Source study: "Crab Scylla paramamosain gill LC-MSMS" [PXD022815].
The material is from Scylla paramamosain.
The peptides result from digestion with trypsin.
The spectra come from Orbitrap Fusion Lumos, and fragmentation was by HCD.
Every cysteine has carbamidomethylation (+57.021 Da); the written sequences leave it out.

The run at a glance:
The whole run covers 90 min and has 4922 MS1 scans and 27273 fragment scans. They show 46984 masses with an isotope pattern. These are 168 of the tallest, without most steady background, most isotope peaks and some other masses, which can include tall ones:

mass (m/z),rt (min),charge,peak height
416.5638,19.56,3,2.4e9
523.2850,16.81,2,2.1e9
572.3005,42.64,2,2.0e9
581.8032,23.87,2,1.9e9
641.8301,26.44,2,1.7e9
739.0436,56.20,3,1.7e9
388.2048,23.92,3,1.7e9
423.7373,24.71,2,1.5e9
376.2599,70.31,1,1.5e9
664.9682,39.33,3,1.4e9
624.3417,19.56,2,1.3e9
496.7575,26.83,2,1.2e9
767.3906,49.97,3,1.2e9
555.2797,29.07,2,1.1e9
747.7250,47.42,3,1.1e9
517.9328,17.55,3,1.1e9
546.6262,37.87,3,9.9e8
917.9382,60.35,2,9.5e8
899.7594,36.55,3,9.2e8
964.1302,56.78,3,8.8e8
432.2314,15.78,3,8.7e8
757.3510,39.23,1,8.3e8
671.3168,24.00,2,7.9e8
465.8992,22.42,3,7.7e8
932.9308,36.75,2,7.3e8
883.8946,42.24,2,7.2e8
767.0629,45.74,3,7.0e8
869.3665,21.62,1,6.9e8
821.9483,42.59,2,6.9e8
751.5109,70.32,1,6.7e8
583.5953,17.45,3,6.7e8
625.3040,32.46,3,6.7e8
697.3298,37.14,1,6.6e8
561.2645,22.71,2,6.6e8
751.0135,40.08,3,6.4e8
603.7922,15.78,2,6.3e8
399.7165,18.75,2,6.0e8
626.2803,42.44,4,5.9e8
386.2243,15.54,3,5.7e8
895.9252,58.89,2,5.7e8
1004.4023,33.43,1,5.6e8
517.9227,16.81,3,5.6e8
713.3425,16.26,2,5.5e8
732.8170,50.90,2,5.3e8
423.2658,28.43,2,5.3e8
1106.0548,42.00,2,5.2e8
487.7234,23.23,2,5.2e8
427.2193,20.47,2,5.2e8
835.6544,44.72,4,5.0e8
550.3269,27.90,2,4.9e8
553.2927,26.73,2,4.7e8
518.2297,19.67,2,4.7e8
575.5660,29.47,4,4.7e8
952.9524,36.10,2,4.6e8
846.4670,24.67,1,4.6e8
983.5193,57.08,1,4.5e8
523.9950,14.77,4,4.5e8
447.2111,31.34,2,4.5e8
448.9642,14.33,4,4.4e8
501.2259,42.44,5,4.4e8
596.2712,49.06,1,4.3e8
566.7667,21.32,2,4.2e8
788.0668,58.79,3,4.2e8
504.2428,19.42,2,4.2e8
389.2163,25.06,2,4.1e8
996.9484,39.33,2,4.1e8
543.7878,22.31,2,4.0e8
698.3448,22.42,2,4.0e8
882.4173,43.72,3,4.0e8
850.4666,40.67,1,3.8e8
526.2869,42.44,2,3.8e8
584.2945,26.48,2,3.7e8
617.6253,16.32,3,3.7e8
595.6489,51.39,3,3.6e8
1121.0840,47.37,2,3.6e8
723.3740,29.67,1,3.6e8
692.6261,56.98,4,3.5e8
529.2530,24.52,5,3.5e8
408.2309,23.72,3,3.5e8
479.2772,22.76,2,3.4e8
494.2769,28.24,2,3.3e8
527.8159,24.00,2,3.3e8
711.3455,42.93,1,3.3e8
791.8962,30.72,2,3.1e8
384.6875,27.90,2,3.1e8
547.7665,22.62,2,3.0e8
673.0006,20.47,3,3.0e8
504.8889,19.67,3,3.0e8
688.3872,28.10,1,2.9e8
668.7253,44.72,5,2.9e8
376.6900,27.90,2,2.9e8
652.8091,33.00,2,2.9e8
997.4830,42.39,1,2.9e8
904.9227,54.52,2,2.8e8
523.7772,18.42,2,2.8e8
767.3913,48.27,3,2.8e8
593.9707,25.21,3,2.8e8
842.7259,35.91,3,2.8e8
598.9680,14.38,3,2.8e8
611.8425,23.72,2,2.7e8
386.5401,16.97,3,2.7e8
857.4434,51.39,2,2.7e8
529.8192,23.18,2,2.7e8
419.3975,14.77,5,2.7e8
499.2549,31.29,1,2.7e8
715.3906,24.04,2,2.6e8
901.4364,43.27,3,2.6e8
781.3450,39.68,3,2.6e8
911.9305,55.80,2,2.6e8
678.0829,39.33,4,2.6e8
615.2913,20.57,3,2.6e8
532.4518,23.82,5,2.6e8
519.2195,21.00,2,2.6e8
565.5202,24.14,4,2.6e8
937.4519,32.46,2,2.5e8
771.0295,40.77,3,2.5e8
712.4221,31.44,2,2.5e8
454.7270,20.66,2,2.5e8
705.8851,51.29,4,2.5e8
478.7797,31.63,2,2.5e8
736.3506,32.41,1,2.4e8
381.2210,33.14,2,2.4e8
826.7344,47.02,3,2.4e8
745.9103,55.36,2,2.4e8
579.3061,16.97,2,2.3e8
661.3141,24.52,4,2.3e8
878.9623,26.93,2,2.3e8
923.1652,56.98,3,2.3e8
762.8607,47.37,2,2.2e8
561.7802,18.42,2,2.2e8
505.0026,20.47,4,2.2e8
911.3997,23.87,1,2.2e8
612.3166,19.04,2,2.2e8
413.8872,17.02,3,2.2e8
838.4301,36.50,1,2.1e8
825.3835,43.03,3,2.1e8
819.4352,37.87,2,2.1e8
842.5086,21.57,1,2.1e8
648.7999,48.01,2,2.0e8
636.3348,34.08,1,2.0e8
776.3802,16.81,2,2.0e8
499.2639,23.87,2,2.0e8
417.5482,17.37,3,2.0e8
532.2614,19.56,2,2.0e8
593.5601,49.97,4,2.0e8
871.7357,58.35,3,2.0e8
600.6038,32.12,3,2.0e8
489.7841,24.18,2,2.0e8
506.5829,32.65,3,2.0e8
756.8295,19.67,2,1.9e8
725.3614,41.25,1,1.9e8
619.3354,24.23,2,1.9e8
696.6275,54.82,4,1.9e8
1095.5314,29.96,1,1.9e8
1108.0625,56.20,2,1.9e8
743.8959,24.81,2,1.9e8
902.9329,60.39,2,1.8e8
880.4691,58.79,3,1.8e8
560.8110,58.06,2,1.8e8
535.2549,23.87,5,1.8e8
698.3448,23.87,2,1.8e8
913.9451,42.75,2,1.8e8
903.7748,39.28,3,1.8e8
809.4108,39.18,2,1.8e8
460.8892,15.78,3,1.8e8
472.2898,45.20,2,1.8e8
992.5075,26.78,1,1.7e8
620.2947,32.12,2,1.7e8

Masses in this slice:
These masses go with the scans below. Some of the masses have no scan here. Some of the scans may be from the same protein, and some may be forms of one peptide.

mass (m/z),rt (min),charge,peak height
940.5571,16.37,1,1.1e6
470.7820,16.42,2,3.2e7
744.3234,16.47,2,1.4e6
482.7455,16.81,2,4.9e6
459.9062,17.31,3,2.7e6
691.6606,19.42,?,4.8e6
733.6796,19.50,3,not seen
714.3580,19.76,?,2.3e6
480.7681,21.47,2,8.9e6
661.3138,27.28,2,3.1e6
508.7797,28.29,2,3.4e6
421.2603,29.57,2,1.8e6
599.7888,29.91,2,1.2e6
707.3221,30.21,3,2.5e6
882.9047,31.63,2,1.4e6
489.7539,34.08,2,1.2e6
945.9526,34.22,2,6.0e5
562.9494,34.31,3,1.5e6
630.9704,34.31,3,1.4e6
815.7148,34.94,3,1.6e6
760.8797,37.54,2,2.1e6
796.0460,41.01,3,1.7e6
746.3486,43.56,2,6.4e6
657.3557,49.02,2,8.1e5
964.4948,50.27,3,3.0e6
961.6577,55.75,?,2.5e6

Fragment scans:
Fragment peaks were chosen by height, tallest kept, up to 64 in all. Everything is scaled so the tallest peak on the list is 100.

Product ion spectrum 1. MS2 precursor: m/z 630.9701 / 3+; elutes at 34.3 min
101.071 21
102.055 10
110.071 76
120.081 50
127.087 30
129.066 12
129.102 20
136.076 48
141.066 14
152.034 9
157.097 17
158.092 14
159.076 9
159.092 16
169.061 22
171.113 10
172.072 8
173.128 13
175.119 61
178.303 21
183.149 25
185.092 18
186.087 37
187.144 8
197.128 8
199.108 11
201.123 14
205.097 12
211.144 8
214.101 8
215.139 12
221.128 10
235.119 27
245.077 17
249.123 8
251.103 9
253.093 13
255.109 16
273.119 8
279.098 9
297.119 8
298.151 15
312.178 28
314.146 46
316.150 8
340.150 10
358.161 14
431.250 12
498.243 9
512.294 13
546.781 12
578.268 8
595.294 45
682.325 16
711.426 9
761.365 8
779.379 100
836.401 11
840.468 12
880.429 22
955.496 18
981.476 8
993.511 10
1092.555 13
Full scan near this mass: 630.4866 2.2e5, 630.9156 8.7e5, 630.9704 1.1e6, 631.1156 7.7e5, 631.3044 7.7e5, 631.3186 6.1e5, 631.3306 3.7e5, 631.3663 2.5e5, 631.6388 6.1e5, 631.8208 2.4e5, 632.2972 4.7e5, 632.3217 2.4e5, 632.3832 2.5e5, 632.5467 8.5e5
Peptide: NGTFTVDYLTPSPGEHR
Confidence: near certain, 99%
Other contenders: -
Source protein: Calponin-homology (CH) domain-containing protein (O3P69_012876, A0AAW0TUK1)
Ion assignments:
175.119 → y1 +R
312.178 → y2 +H
498.243 → y4 +GE
595.294 → y5 +P
298.151 → y5^2
682.325 → y6 +S
779.379 → y7 +P
880.429 → y8 +T
993.511 → y9 +L
172.072 → b2 +NG
273.119 → b3 +T
158.092 → y1-NH3
578.268 → y5-NH3
761.365 → y7-H2O
255.109 → b3-H2O
141.066 → internal GT-H2O
157.097 → internal PS-CO
159.076 → internal GT
171.113 → internal TP-CO
173.128 → internal TV-CO
185.092 → internal PS
187.144 → internal LT-CO
197.128 → internal LT-H2O
199.108 → internal TP
201.123 → internal TV
215.139 → internal LT
221.128 → internal TF-CO
249.123 → internal TF
251.103 → internal DY-CO
279.098 → internal DY
316.150 → internal TVD
102.055 → E immonium
110.071 → H immonium
120.081 → F immonium
136.076 → Y immonium

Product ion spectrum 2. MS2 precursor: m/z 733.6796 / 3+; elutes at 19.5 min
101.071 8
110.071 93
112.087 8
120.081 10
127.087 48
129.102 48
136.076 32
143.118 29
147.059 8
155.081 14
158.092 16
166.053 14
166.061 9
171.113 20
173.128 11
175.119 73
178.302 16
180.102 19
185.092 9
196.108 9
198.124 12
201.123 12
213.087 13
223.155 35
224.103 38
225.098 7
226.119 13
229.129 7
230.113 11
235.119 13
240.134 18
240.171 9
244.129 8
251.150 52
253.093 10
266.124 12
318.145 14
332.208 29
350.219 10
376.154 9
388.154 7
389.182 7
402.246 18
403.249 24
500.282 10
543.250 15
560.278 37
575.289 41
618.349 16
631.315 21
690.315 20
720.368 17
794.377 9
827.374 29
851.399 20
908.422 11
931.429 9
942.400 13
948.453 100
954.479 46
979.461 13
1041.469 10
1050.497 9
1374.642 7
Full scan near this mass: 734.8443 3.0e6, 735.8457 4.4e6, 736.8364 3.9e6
Peptide: IM[Oxidation]DAIHQGYLVDHDGNQTR
Confidence: near certain, 99%
Other contenders: -
Source protein: Tyrosinase copper-binding domain-containing protein (O3P69_020255, A0AAW0TNJ4)
Ion assignments:
175.119 → y1 +R
575.289 → y5
690.315 → y6 +D
827.374 → y7 +H
942.400 → y8 +D
1041.469 → y9 +V
1374.642 → y12 +GYL
376.154 → b3 +IM[Oxidation]D
560.278 → b5 +AI
158.092 → y1-NH3
101.071 → Q immonium
110.071 → H immonium
112.087 → R-NH3 immonium
136.076 → Y immonium

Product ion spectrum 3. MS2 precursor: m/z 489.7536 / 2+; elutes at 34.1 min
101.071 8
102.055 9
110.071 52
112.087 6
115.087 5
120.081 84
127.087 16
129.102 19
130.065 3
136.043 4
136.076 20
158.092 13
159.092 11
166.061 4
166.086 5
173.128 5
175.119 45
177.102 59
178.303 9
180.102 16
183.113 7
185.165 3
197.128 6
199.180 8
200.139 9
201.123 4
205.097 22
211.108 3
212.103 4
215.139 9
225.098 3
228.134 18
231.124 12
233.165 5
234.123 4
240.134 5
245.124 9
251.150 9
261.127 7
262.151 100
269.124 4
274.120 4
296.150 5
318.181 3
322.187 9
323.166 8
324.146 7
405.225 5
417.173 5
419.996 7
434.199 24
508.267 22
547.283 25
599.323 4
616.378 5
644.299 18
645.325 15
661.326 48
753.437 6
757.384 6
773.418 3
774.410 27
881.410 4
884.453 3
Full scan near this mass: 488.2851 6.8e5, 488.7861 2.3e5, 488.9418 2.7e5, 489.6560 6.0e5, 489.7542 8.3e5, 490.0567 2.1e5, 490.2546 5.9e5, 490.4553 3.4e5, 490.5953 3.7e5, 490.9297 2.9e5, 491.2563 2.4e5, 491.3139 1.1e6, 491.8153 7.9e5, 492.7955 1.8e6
Peptide: GFLNLGDSR
Confidence: near certain, 99%
Other contenders: -
Source protein: VWFD domain-containing protein (O3P69_005901, A0AAW0U7J7)
Ion assignments:
175.119 → y1 +R
262.151 → y2 +S
434.199 → y4 +GD
547.283 → y5 +L
661.326 → y6 +N
774.410 → y7 +L
205.097 → b2 +GF
318.181 → b3 +L
158.092 → y1-NH3
245.124 → y2-NH3
417.173 → y4-NH3
644.299 → y6-NH3
757.384 → y7-NH3
177.102 → a2
200.139 → internal LN-CO
228.134 → internal LN
112.087 → R-NH3 immonium
120.081 → F immonium

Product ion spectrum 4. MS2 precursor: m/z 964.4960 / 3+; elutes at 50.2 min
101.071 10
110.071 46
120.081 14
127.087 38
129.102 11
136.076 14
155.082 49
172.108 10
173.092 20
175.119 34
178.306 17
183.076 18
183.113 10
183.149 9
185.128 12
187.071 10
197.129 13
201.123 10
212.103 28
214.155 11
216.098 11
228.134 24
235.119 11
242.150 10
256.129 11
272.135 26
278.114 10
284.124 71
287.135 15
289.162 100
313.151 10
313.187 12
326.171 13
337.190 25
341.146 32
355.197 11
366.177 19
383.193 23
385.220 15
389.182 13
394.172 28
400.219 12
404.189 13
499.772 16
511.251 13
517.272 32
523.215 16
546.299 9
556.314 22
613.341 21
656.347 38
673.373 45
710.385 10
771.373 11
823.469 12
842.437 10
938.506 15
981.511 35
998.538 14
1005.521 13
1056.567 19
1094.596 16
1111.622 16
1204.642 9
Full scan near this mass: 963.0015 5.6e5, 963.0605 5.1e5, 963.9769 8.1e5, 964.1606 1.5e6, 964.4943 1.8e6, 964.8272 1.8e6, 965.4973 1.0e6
Peptide: EAGPGEVQIALTNAQGQDIPIDIRDNR selected as M+1
Confidence: very likely, 90%
Other contenders: -
Source protein: Calponin-homology (CH) domain-containing protein (O3P69_012876, A0AAW0TUK1)
Ion assignments:
175.119 → y1 +R
289.162 → y2 +N
404.189 → y3 +D
673.373 → y5 +IR
337.190 → y5^2
998.538 → y8 +PID
499.772 → y8^2
1111.622 → y9 +I
556.314 → y9^2
1005.521 → y18^2
272.135 → y2-NH3
656.347 → y5-NH3
771.373 → y6-NH3
981.511 → y8-NH3
1094.596 → y9-NH3
183.076 → b2-H2O
394.172 → b5-H2O
523.215 → b6-H2O
173.092 → a2
212.103 → internal GPG
284.124 → internal PGE
287.135 → internal TNA
313.187 → internal QIA
326.171 → internal DIP
341.146 → internal GPGE
383.193 → internal PGEV
385.220 → internal DIR
400.219 → internal ALTN
511.251 → internal PGEVQ
710.385 → internal PIDIRD
101.071 → Q immonium

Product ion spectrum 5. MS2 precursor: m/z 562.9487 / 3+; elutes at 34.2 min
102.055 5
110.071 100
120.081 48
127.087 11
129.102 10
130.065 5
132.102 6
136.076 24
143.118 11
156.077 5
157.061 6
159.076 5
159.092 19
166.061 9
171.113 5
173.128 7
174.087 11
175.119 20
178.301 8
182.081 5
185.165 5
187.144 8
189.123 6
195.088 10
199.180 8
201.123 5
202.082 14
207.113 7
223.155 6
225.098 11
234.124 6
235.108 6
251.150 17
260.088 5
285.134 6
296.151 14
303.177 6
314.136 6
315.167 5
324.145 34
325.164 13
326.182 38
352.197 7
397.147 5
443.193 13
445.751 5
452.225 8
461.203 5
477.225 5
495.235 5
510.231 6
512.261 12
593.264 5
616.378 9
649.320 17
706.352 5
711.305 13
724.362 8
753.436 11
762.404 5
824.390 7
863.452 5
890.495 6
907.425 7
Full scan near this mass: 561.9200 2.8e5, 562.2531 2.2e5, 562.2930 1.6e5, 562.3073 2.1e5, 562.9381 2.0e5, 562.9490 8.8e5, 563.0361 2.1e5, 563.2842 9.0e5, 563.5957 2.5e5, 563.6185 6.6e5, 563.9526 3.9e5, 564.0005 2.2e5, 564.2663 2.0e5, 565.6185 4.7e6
Peptide: NSLHSDGLTIHWHGL
Confidence: near certain, 99%
Other contenders: -
Source protein: Uncharacterized protein (O3P69_005600, A0AAW0U6F9)
Ion assignments:
132.102 → y1 +L
189.123 → y2 +G
326.182 → y3 +H
512.261 → y4 +W
649.320 → y5 +H
325.164 → y5^2
762.404 → y6 +I
863.452 → y7 +T
202.082 → b2 +NS
315.167 → b3 +L
452.225 → b4 +H
711.305 → b7 +SDG
824.390 → b8 +L
171.113 → y2-H2O
907.425 → b9-H2O
174.087 → a2
260.088 → internal SDG
352.197 → internal TIH
397.147 → internal HSDG
461.203 → internal HWH
110.071 → H immonium
159.092 → W immonium

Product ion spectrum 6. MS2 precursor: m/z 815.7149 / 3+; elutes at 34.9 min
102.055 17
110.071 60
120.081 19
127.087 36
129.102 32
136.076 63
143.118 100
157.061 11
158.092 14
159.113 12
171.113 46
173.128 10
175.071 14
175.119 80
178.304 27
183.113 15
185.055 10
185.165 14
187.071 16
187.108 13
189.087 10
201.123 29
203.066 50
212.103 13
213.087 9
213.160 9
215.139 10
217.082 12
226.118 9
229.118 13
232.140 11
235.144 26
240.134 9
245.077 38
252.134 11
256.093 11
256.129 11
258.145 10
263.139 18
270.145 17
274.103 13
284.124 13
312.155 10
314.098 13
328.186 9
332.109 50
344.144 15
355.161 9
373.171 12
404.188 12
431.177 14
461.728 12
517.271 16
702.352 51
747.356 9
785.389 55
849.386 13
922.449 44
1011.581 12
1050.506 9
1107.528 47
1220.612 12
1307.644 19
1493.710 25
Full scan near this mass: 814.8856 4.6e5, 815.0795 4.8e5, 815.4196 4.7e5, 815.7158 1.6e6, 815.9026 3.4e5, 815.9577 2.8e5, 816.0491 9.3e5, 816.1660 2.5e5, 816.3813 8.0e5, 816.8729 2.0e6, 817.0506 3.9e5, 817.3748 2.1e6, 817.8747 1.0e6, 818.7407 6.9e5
Peptide: AVSDEVTSVGESLGQHM[Oxidation]GQLNDR
Confidence: very likely, 90%
Other contenders: -
Source protein: Uncharacterized protein (O3P69_015773, A0AAW0T7H2)
Ion assignments:
175.119 → y1 +R
404.188 → y3 +ND
517.271 → y4 +L
702.352 → y6 +GQ
849.386 → y7 +M[Oxidation]
171.113 → b2 +AV
258.145 → b3 +S
373.171 → b4 +D
158.092 → y1-NH3
785.389 → y7-CH4SO
922.449 → y8-CH4SO
1050.506 → y9-CH4SO
1107.528 → y10-CH4SO
1220.612 → y11-CH4SO
1307.644 → y12-CH4SO
1493.710 → y14-CH4SO
240.134 → b3-H2O
355.161 → b4-H2O
143.118 → a2
256.093 → internal GES-H2O
274.103 → internal GES
314.098 → internal SDE-H2O
332.109 → internal SDE
344.144 → internal DEV
431.177 → internal VSDE
102.055 → E immonium
110.071 → H immonium

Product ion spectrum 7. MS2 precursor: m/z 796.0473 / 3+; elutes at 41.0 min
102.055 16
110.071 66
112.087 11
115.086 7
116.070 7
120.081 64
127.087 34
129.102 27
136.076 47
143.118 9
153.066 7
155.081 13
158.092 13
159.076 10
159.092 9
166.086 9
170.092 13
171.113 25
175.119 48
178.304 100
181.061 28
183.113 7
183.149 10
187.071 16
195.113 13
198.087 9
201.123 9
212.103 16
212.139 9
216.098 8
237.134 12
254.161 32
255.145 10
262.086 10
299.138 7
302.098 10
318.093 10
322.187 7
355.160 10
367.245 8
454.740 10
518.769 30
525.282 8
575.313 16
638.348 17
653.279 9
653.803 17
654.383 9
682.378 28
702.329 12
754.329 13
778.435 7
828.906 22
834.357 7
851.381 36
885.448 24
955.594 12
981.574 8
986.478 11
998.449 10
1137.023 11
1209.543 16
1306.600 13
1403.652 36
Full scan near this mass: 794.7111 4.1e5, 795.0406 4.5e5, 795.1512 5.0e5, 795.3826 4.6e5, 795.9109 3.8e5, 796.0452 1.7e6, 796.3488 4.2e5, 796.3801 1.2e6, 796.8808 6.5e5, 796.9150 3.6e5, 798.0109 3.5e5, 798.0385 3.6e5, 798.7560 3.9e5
Peptide: IGEDSDIPRPPPNFPTCGNFR
Confidence: near certain, 99%
Other contenders: -
Source protein: Uncharacterized protein (O3P69_005600, A0AAW0U6F9)
Ion assignments:
175.119 → y1 +R
322.187 → y2 +F
653.279 → y5 +CGN
754.329 → y6 +T
851.381 → y7 +P
998.449 → y8 +F
1209.543 → y10 +PN
1306.600 → y11 +P
653.803 → y11^2
1403.652 → y12 +P
702.329 → y12^2
828.906 → y14^2 +PR
885.448 → y15^2 +I
986.478 → y17^2 +SD
1137.023 → y20^2 +GED
171.113 → b2 +IG
158.092 → y1-NH3
834.357 → y7-NH3
143.118 → a2
302.098 → internal GED
318.093 → internal DSD
367.245 → internal IPR
102.055 → E immonium
112.087 → R-NH3 immonium
120.081 → F immonium

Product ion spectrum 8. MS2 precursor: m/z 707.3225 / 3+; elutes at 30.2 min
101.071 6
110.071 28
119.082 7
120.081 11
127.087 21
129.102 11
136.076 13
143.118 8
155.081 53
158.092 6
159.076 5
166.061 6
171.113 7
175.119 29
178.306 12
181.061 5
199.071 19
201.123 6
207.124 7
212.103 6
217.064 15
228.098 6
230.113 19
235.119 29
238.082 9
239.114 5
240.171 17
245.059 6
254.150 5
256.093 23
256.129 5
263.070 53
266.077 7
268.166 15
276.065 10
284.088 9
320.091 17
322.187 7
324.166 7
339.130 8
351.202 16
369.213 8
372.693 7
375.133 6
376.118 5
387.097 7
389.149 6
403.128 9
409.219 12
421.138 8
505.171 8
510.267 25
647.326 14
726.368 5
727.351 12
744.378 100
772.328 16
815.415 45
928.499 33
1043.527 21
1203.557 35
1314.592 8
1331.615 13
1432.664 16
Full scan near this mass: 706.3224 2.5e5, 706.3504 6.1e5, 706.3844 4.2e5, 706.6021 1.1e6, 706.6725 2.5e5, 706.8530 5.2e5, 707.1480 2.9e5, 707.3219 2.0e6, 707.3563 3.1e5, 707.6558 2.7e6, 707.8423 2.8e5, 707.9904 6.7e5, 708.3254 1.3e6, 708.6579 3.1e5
Peptide: M[Oxidation]DGTPGITQCDIAPHTSFR
Confidence: near certain, 99%
Other contenders: -
Source protein: Uncharacterized protein (O3P69_005600, A0AAW0U6F9)
Ion assignments:
175.119 → y1 +R
322.187 → y2 +F
409.219 → y3 +S
510.267 → y4 +T
647.326 → y5 +H
324.166 → y5^2
744.378 → y6 +P
372.693 → y6^2
815.415 → y7 +A
928.499 → y8 +I
1043.527 → y9 +D
1203.557 → y10 +C
1331.615 → y11 +Q
1432.664 → y12 +T
263.070 → b2 +M[Oxidation]D
320.091 → b3 +G
421.138 → b4 +T
158.092 → y1-NH3
726.368 → y6-H2O
727.351 → y6-NH3
1314.592 → y11-NH3
199.071 → b2-CH4SO
245.059 → b2-H2O
256.093 → b3-CH4SO
403.128 → b4-H2O
127.087 → internal PG-CO
143.118 → internal GI-CO
155.081 → internal PG
159.076 → internal GT
171.113 → internal GI
207.124 → internal PH-CO
212.103 → internal TQ-H2O
230.113 → internal TQ
235.119 → internal PH
239.114 → internal HT
256.129 → internal GTP
268.166 → internal PGI
276.065 → internal CD
369.213 → internal TPGI
389.149 → internal CDI
505.171 → internal TQCD
101.071 → Q immonium
110.071 → H immonium
120.081 → F immonium

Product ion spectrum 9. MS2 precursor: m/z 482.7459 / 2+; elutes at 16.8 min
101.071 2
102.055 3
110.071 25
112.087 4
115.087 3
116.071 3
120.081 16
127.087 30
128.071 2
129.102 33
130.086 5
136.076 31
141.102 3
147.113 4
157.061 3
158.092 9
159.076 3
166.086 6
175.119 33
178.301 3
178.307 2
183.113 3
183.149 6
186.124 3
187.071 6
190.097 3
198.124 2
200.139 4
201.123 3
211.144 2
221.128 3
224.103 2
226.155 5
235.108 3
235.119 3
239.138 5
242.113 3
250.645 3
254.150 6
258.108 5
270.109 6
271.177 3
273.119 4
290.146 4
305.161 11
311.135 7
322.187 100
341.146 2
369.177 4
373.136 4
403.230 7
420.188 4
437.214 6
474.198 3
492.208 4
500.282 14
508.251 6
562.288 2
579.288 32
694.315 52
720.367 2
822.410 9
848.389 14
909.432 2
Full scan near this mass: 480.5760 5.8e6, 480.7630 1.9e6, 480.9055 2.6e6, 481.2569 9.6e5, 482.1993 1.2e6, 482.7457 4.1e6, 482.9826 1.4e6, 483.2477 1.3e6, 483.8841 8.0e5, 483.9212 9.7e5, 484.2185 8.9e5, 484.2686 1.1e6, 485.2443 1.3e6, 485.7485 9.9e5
Peptide: [Carbamyl]-VKDAADFR
Confidence: toss-up, 60%
Other contenders: VK[Carbamyl]DAADFR (long shot, 25%)
Source protein: Calponin-homology (CH) domain-containing protein (O3P69_012876, A0AAW0TUK1)
Ion assignments (first sequence):
175.119 → y1 +R
322.187 → y2 +F
437.214 → y3 +D
508.251 → y4 +A
579.288 → y5 +A
290.146 → y5^2
694.315 → y6 +D
822.410 → y7 +K
271.177 → b2 +[Carbamyl]-VK
158.092 → y1-NH3
305.161 → y2-NH3
420.188 → y3-NH3
254.150 → b2-NH3
369.177 → b3-NH3
115.087 → a1
159.076 → internal DA-CO
187.071 → internal DA
258.108 → internal DAA
373.136 → internal DAAD
112.087 → R-NH3 immonium
120.081 → F immonium

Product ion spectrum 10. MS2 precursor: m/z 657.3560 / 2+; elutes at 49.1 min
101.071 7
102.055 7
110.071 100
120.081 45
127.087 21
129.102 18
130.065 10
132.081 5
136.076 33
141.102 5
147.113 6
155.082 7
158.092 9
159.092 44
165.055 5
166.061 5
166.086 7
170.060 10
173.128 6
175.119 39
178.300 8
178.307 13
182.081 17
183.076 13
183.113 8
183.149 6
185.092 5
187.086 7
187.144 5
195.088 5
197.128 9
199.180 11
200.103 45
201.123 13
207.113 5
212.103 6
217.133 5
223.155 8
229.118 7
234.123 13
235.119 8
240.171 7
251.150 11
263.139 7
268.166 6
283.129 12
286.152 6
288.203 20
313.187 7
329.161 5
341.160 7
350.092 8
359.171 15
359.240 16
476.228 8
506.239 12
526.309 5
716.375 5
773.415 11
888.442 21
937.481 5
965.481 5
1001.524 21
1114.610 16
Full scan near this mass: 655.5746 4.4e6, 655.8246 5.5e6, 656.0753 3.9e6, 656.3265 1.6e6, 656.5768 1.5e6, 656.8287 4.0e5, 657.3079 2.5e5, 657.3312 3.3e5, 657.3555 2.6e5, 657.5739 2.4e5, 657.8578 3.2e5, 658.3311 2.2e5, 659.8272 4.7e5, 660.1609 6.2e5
Peptide: AQIIDDALDLAR
Confidence: toss-up, 45%
Other contenders: AQLIDDALDLAR (toss-up, 45%)
Source protein: Aminopeptidase N (O3P69_001272, A0AAW0US62)
Ion assignments (first sequence):
175.119 → y1 +R
359.240 → y3 +LA
773.415 → y7
888.442 → y8 +D
1001.524 → y9 +I
1114.610 → y10 +I
200.103 → b2 +AQ
313.187 → b3 +I
158.092 → y1-NH3
183.076 → b2-NH3
101.071 → Q immonium

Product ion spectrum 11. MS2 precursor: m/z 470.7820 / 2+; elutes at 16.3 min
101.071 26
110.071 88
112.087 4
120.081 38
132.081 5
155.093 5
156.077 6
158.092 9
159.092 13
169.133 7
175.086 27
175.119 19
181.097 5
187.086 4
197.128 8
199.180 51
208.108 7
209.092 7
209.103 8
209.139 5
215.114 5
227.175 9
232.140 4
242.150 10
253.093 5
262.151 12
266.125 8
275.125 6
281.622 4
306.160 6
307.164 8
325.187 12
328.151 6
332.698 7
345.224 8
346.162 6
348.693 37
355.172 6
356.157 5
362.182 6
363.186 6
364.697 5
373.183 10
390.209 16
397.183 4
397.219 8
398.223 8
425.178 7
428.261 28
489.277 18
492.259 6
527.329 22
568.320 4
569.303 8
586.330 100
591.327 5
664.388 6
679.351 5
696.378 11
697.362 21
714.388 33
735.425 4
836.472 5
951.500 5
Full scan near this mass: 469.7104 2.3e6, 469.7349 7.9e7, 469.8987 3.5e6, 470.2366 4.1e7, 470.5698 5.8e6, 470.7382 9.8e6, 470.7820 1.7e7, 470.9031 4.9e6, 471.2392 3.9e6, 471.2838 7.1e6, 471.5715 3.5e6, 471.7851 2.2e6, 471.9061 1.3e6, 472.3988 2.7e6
Peptide: GALLPVQSR
Confidence: very likely, 95%
Other contenders: -
Source protein: DUF3668 domain-containing protein (O3P69_001494, A0AAW0UY33)
Ion assignments:
175.119 → y1 +R
262.151 → y2 +S
390.209 → y3 +Q
489.277 → y4 +V
586.330 → y5 +P
242.150 → b3 +GAL
158.092 → y1-NH3
373.183 → y3-NH3
568.320 → y5-H2O
569.303 → y5-NH3
101.071 → a2
325.187 → internal PVQ
112.087 → R-NH3 immonium

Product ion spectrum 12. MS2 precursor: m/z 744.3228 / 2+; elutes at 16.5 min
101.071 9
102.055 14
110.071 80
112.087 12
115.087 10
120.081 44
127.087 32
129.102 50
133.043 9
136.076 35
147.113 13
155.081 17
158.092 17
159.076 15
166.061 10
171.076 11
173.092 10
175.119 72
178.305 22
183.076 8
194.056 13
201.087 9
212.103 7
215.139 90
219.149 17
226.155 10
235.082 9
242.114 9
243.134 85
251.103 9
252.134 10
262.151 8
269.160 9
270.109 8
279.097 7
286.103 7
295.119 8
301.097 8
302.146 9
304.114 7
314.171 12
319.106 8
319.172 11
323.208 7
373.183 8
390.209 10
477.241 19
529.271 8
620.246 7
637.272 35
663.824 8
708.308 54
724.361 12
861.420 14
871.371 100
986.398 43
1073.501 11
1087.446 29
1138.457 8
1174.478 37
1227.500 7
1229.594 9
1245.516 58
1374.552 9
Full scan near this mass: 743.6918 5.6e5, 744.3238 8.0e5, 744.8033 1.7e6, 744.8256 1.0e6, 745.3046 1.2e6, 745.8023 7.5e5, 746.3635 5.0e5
Peptide: IEASTDYACSAGSR
Confidence: near certain, 99%
Other contenders: -
Source protein: L-lactate dehydrogenase (O3P69_000461, A0AAW0UXI5)
Ion assignments:
175.119 → y1 +R
262.151 → y2 +S
319.172 → y3 +G
390.209 → y4 +A
477.241 → y5 +S
637.272 → y6 +C
708.308 → y7 +A
871.371 → y8 +Y
986.398 → y9 +D
1087.446 → y10 +T
1174.478 → y11 +S
1245.516 → y12 +A
1374.552 → y13 +E
243.134 → b2 +IE
314.171 → b3 +A
158.092 → y1-NH3
302.146 → y3-NH3
373.183 → y4-NH3
620.246 → y6-NH3
1227.500 → y12-H2O
215.139 → a2
159.076 → internal AS
173.092 → internal EA-CO
183.076 → internal EA-H2O
201.087 → internal EA
251.103 → internal DY-CO
279.097 → internal DY
286.103 → internal STD-H2O
301.097 → internal ACS-H2O
304.114 → internal STD
319.106 → internal ACS
102.055 → E immonium
112.087 → R-NH3 immonium
133.043 → C(cam) immonium
136.076 → Y immonium

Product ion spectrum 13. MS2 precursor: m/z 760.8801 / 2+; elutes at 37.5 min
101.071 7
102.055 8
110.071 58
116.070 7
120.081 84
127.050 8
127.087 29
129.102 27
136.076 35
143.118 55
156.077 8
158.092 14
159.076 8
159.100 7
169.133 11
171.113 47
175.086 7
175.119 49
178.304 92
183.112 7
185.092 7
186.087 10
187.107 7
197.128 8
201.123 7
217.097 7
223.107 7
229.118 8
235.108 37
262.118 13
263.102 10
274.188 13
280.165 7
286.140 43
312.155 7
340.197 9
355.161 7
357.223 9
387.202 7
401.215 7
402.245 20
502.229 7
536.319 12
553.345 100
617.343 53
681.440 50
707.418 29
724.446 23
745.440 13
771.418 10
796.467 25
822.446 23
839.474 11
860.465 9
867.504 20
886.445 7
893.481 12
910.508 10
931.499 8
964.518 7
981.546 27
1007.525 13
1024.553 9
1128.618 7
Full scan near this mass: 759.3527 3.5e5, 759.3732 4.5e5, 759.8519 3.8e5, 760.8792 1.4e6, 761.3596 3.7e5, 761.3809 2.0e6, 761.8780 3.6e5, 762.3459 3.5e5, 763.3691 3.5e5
Peptide: unidentified

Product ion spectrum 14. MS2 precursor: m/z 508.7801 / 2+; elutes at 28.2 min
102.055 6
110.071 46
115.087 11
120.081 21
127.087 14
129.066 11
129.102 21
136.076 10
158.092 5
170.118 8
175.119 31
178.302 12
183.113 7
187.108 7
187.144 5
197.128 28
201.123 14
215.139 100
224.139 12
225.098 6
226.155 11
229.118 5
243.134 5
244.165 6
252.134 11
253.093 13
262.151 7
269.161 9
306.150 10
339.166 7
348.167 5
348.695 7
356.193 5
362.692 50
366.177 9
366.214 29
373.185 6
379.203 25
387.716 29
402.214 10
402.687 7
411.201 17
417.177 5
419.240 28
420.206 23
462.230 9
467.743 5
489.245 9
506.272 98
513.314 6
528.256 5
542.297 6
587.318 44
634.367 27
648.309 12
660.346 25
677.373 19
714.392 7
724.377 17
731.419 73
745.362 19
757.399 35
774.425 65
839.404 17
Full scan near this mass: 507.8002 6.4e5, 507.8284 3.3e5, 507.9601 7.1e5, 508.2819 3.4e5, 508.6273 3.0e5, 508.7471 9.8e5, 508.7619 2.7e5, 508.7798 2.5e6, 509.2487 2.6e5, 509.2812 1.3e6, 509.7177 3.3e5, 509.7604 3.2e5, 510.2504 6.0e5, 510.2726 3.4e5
Peptide: EIPK[Carbamyl]SPFR
Confidence: very likely, 90%
Other contenders: -
Source protein: Calponin-homology (CH) domain-containing protein (O3P69_012876, A0AAW0TUK1)
Ion assignments:
175.119 → y1 +R
419.240 → y3 +PF
506.272 → y4 +S
677.373 → y5 +K[Carbamyl]
774.425 → y6 +P
387.716 → y6^2
243.134 → b2 +EI
158.092 → y1-NH3
402.214 → y3-NH3
489.245 → y4-NH3
660.346 → y5-NH3
757.399 → y6-NH3
379.203 → y6-NH3^2
102.055 → a1
215.139 → a2
269.161 → internal PK[Carbamyl]
356.193 → internal PK[Carbamyl]S
120.081 → F immonium

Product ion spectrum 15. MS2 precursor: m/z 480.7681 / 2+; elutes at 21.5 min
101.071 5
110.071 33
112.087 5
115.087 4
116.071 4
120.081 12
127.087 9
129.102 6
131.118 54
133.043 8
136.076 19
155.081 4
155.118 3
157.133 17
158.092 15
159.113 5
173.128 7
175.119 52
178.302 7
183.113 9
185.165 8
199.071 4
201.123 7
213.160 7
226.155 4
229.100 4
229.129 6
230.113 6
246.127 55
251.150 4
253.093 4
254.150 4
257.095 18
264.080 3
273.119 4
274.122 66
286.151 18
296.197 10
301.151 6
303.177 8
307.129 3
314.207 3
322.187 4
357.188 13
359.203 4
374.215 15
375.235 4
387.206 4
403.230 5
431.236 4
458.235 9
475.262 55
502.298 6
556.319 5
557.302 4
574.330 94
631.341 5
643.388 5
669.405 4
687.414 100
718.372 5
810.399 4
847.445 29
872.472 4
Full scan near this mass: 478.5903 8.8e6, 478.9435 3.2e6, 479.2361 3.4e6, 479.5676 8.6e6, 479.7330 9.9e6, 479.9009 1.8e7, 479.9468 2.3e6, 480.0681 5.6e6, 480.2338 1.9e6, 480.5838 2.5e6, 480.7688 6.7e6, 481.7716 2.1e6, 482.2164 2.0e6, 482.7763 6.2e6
Peptide: LCIVTAGAR
Confidence: near certain, 99%
Other contenders: -
Source protein: L-lactate dehydrogenase (O3P69_000461, A0AAW0UXI5)
Ion assignments:
175.119 → y1 +R
303.177 → y3 +GA
374.215 → y4 +A
475.262 → y5 +T
574.330 → y6 +V
687.414 → y7 +I
847.445 → y8 +C
274.122 → b2 +LC
387.206 → b3 +I
158.092 → y1-NH3
229.129 → y2-NH3
286.151 → y3-NH3
357.188 → y4-NH3
458.235 → y5-NH3
556.319 → y6-H2O
557.302 → y6-NH3
669.405 → y7-H2O
246.127 → a2
173.128 → internal VT-CO
183.113 → internal VT-H2O
185.165 → internal IV-CO
201.123 → internal VT
213.160 → internal IV
230.113 → internal TAG
296.197 → internal IVT-H2O
301.151 → internal TAGA
314.207 → internal IVT
112.087 → R-NH3 immonium
133.043 → C(cam) immonium

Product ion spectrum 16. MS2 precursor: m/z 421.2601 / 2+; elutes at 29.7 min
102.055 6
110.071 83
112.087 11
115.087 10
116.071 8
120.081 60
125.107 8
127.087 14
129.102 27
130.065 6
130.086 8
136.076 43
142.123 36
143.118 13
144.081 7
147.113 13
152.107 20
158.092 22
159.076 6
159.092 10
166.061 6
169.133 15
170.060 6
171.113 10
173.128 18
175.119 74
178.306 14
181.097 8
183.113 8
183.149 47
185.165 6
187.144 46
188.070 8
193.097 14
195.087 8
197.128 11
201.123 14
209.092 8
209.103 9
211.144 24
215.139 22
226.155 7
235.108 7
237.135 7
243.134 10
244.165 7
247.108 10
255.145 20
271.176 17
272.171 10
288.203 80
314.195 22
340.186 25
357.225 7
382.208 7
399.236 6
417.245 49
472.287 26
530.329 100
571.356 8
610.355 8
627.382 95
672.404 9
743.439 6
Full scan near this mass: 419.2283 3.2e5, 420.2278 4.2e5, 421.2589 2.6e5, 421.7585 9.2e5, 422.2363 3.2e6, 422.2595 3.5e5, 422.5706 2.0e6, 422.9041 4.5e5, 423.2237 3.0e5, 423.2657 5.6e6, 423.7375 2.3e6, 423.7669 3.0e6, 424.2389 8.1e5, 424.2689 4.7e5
Peptide: LTPLELR
Confidence: very likely, 90%
Other contenders: -
Source protein: Uncharacterized protein (O3P69_019601, A0AAW0SXI1)
Ion assignments:
175.119 → y1 +R
288.203 → y2 +L
417.245 → y3 +E
530.329 → y4 +L
627.382 → y5 +P
314.195 → y5^2
215.139 → b2 +LT
158.092 → y1-NH3
271.176 → y2-NH3
399.236 → y3-H2O
610.355 → y5-NH3
197.128 → b2-H2O
187.144 → a2
183.149 → internal PL-CO
211.144 → internal PL
243.134 → internal LE
340.186 → internal PLE
102.055 → E immonium
112.087 → R-NH3 immonium

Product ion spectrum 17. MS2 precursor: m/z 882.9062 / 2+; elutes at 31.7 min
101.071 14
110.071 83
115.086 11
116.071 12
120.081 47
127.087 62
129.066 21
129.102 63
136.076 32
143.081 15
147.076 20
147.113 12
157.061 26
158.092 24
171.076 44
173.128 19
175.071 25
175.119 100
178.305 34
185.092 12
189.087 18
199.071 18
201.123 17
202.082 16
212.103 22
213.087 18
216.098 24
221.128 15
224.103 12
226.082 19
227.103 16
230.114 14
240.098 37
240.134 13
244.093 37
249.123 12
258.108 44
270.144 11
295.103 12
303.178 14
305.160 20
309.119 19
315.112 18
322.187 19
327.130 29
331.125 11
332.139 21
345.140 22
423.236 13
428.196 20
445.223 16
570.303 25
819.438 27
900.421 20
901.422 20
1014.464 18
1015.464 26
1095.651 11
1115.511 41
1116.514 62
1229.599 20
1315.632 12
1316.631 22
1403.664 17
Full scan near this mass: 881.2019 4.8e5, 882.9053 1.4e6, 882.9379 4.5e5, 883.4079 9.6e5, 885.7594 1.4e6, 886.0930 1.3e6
Peptide: SSTSSSITNSNEFTFR
Confidence: near certain, 99%
Other contenders: -
Source protein: Tyrosinase copper-binding domain-containing protein (O3P69_020255, A0AAW0TNJ4)
Ion assignments:
175.119 → y1 +R
322.187 → y2 +F
423.236 → y3 +T
570.303 → y4 +F
900.421 → y7 +SNE
1014.464 → y8 +N
1115.511 → y9 +T
1315.632 → y11 +SI
175.071 → b2 +SS
158.092 → y1-NH3
305.160 → y2-NH3
157.061 → b2-H2O
258.108 → b3-H2O
345.140 → b4-H2O
147.076 → a2
331.125 → internal SNE
120.081 → F immonium
901.422 → y7 13C

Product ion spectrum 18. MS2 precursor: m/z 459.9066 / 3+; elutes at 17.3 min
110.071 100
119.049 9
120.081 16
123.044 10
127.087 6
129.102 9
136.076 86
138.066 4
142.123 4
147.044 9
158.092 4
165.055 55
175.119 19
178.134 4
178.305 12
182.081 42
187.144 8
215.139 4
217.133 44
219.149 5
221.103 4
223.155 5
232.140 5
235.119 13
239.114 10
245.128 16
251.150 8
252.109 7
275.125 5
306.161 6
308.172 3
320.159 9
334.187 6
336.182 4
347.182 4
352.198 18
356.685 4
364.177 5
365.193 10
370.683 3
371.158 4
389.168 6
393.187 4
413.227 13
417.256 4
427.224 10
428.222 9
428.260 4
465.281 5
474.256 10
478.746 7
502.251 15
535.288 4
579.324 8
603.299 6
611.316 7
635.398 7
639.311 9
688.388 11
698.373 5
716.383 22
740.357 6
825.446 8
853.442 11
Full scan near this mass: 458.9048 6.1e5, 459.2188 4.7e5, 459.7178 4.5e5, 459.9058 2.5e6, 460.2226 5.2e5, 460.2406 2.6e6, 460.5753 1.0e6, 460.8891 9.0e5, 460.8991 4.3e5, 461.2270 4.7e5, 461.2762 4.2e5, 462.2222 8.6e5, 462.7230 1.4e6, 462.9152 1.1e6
Peptide: LTHLNHHPFVY
Confidence: near certain, 99%
Other contenders: -
Source protein: Tyrosinase copper-binding domain-containing protein (O3P69_020255, A0AAW0TNJ4)
Ion assignments:
182.081 → y1 +Y
428.222 → y3 +FV
215.139 → b2 +LT
352.198 → b3 +H
465.281 → b4 +L
579.324 → b5 +N
716.383 → b6 +H
853.442 → b7 +H
427.224 → b7^2
334.187 → b3-H2O
698.373 → b6-H2O
187.144 → a2
688.388 → a6
825.446 → a7
217.133 → internal PF-CO
221.103 → internal TH-H2O
223.155 → internal HL-CO
235.119 → internal HP
239.114 → internal TH
245.128 → internal PF
251.150 → internal HL
252.109 → internal NH
275.125 → internal HH
365.193 → internal HLN
389.168 → internal NHH
502.251 → internal HLNH
110.071 → H immonium
120.081 → F immonium
136.076 → Y immonium

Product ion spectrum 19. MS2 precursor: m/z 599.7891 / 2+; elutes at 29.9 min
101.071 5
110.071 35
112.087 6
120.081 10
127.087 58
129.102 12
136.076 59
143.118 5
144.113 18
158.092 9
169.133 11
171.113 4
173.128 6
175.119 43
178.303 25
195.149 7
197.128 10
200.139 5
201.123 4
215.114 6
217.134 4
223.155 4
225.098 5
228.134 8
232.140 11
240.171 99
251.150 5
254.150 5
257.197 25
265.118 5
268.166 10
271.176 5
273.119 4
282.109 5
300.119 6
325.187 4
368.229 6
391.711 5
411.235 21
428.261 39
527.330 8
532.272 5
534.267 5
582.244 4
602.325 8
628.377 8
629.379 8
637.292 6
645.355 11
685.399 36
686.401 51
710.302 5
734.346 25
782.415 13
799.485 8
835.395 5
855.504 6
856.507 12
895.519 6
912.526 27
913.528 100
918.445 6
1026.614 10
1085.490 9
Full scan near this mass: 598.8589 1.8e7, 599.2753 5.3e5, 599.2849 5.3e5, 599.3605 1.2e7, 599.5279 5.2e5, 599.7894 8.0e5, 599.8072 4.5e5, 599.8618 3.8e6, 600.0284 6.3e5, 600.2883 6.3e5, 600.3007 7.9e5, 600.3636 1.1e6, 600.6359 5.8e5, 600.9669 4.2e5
Peptide: ISYTPFEEGR
Confidence: near certain, 99%
Other contenders: -
Source protein: Calponin-homology (CH) domain-containing protein (O3P69_012876, A0AAW0TUK1)
Ion assignments:
175.119 → y1 +R
232.140 → y2 +G
637.292 → y5 +FEE
734.346 → y6 +P
835.395 → y7 +T
1085.490 → y9 +SY
201.123 → b2 +IS
158.092 → y1-NH3
215.114 → y2-NH3
173.128 → a2
112.087 → R-NH3 immonium
120.081 → F immonium
136.076 → Y immonium

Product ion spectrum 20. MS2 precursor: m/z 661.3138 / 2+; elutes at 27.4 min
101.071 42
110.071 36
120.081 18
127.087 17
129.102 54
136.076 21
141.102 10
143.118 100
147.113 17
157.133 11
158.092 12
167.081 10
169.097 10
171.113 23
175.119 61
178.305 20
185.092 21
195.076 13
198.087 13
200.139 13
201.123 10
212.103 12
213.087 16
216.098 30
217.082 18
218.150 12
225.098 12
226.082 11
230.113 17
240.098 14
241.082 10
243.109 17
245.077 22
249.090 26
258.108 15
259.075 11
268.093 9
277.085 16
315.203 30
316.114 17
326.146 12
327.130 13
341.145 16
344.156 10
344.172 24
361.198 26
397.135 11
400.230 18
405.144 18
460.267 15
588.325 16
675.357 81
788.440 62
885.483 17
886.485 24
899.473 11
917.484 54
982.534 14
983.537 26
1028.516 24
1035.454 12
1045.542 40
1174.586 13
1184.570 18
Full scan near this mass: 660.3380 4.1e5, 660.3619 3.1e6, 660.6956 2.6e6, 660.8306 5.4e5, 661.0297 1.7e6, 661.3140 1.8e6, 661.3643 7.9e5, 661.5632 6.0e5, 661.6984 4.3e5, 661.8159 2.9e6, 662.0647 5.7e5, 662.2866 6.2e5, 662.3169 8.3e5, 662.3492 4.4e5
Peptide: M[Oxidation]EQEISQVWR
Confidence: near certain, 99%
Other contenders: -
Source protein: Uncharacterized protein (O3P69_015773, A0AAW0T7H2)
Ion assignments:
175.119 → y1 +R
361.198 → y2 +W
460.267 → y3 +V
588.325 → y4 +Q
675.357 → y5 +S
788.440 → y6 +I
917.484 → y7 +E
1045.542 → y8 +Q
1174.586 → y9 +E
277.085 → b2 +M[Oxidation]E
405.144 → b3 +Q
158.092 → y1-NH3
344.172 → y2-NH3
899.473 → y7-H2O
1028.516 → y8-NH3
213.087 → b2-CH4SO
259.075 → b2-H2O
341.145 → b3-CH4SO
249.090 → a2
101.071 → Q immonium

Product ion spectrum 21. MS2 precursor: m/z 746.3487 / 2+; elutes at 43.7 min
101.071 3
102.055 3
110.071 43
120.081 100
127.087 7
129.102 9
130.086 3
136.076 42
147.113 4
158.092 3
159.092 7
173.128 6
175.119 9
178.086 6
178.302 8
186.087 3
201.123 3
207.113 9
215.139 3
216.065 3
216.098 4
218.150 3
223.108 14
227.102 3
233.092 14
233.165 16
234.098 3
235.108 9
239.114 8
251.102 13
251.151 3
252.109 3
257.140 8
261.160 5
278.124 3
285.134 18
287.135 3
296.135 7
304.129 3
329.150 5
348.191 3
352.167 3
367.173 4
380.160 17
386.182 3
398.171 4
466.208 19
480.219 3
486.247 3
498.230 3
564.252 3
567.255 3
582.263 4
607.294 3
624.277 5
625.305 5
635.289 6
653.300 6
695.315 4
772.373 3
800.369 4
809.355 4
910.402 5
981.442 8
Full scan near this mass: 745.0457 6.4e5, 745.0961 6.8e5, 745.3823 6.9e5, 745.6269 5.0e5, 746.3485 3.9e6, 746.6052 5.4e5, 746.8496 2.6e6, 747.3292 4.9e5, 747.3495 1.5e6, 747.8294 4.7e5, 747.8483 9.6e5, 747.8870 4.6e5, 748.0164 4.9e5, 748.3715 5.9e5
Peptide: YSFIATNAGTHFY
Confidence: near certain, 99%
Other contenders: -
Source protein: Uncharacterized protein (O3P69_005600, A0AAW0U6F9)
Ion assignments:
329.150 → y2 +FY
466.208 → y3 +H
567.255 → y4 +T
624.277 → y5 +G
695.315 → y6 +A
809.355 → y7 +N
910.402 → y8 +T
981.442 → y9 +A
251.102 → b2 +YS
398.171 → b3 +F
233.092 → b2-H2O
380.160 → b3-H2O
223.108 → a2
158.092 → internal NA-CO
186.087 → internal NA
207.113 → internal SF-CO
216.098 → internal TN
233.165 → internal FI-CO
235.108 → internal SF
239.114 → internal TH
257.140 → internal HF-CO
261.160 → internal FI
278.124 → internal GTH-H2O
285.134 → internal HF
287.135 → internal ATN
296.135 → internal GTH
348.191 → internal SFI
367.173 → internal AGTH
386.182 → internal THF
110.071 → H immonium
120.081 → F immonium
136.076 → Y immonium

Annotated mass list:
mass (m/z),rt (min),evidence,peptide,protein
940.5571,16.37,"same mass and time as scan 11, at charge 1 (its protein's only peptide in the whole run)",GALLPVQSR,DUF3668 domain-containing protein (A0AAW0UY33) (rests on one peptide)
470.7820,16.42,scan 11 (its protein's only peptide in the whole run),GALLPVQSR,DUF3668 domain-containing protein (A0AAW0UY33) (rests on one peptide)
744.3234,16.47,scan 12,IEASTDYACSAGSR,L-lactate dehydrogenase (A0AAW0UXI5)
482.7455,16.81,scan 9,[Carbamyl]-VKDAADFR (site uncertain),Calponin-homology (CH) domain-containing protein (A0AAW0TUK1)
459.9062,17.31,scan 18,LTHLNHHPFVY,Tyrosinase copper-binding domain-containing protein (A0AAW0TNJ4)
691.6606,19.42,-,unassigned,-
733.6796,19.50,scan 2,IM[Oxidation]DAIHQGYLVDHDGNQTR,Tyrosinase copper-binding domain-containing protein (A0AAW0TNJ4)
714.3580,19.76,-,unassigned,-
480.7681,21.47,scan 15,LCIVTAGAR,L-lactate dehydrogenase (A0AAW0UXI5)
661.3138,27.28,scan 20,M[Oxidation]EQEISQVWR,Uncharacterized protein (A0AAW0T7H2)
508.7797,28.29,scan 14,EIPK[Carbamyl]SPFR,Calponin-homology (CH) domain-containing protein (A0AAW0TUK1)
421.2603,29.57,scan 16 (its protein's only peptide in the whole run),LTPLELR,Uncharacterized protein (A0AAW0SXI1) (rests on one peptide)
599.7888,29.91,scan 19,ISYTPFEEGR,Calponin-homology (CH) domain-containing protein (A0AAW0TUK1)
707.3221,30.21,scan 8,M[Oxidation]DGTPGITQCDIAPHTSFR,Uncharacterized protein (A0AAW0U6F9)
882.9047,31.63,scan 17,SSTSSSITNSNEFTFR,Tyrosinase copper-binding domain-containing protein (A0AAW0TNJ4)
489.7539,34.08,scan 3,GFLNLGDSR,VWFD domain-containing protein (A0AAW0U7J7)
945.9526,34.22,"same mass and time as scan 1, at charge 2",NGTFTVDYLTPSPGEHR,Calponin-homology (CH) domain-containing protein (A0AAW0TUK1)
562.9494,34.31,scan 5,NSLHSDGLTIHWHGL,Uncharacterized protein (A0AAW0U6F9)
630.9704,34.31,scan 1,NGTFTVDYLTPSPGEHR,Calponin-homology (CH) domain-containing protein (A0AAW0TUK1)
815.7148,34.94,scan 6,AVSDEVTSVGESLGQHM[Oxidation]GQLNDR,Uncharacterized protein (A0AAW0T7H2)
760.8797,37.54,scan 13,unassigned,-
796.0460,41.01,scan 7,IGEDSDIPRPPPNFPTCGNFR,Uncharacterized protein (A0AAW0U6F9)
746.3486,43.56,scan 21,YSFIATNAGTHFY,Uncharacterized protein (A0AAW0U6F9)
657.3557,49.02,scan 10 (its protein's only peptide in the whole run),AQIIDDALDLAR (I or L uncertain),Aminopeptidase N (A0AAW0US62) (rests on one peptide)
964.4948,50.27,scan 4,EAGPGEVQIALTNAQGQDIPIDIRDNR selected as M+1,Calponin-homology (CH) domain-containing protein (A0AAW0TUK1)
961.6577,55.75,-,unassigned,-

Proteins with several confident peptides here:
- Scans 1, 4, 9, 14 and 19: 5 peptides of Calponin-homology (CH) domain-containing protein (O3P69_012876, A0AAW0TUK1). These scans cover residues 358-365, 491-498, 789-832 and 1119-1128 of its 1153 residues.
- Scans 2, 17 and 18: 3 peptides of Tyrosinase copper-binding domain-containing protein (O3P69_020255, A0AAW0TNJ4). These scans cover residues 348-366, 513-523 and 585-600 of its 730 residues.
- Scans 5, 7, 8 and 21: 4 peptides of Uncharacterized protein (O3P69_005600, A0AAW0U6F9). These scans cover residues 122-136, 156-187 and 658-678 of its 682 residues.
- Scans 6 and 20: 2 peptides of Uncharacterized protein (O3P69_015773, A0AAW0T7H2). These scans cover residues 64-86 and 340-349 of its 476 residues.
- Scans 12 and 15: 2 peptides of L-lactate dehydrogenase (O3P69_000461, A0AAW0UXI5). These scans cover residues 128-150 of its 383 residues.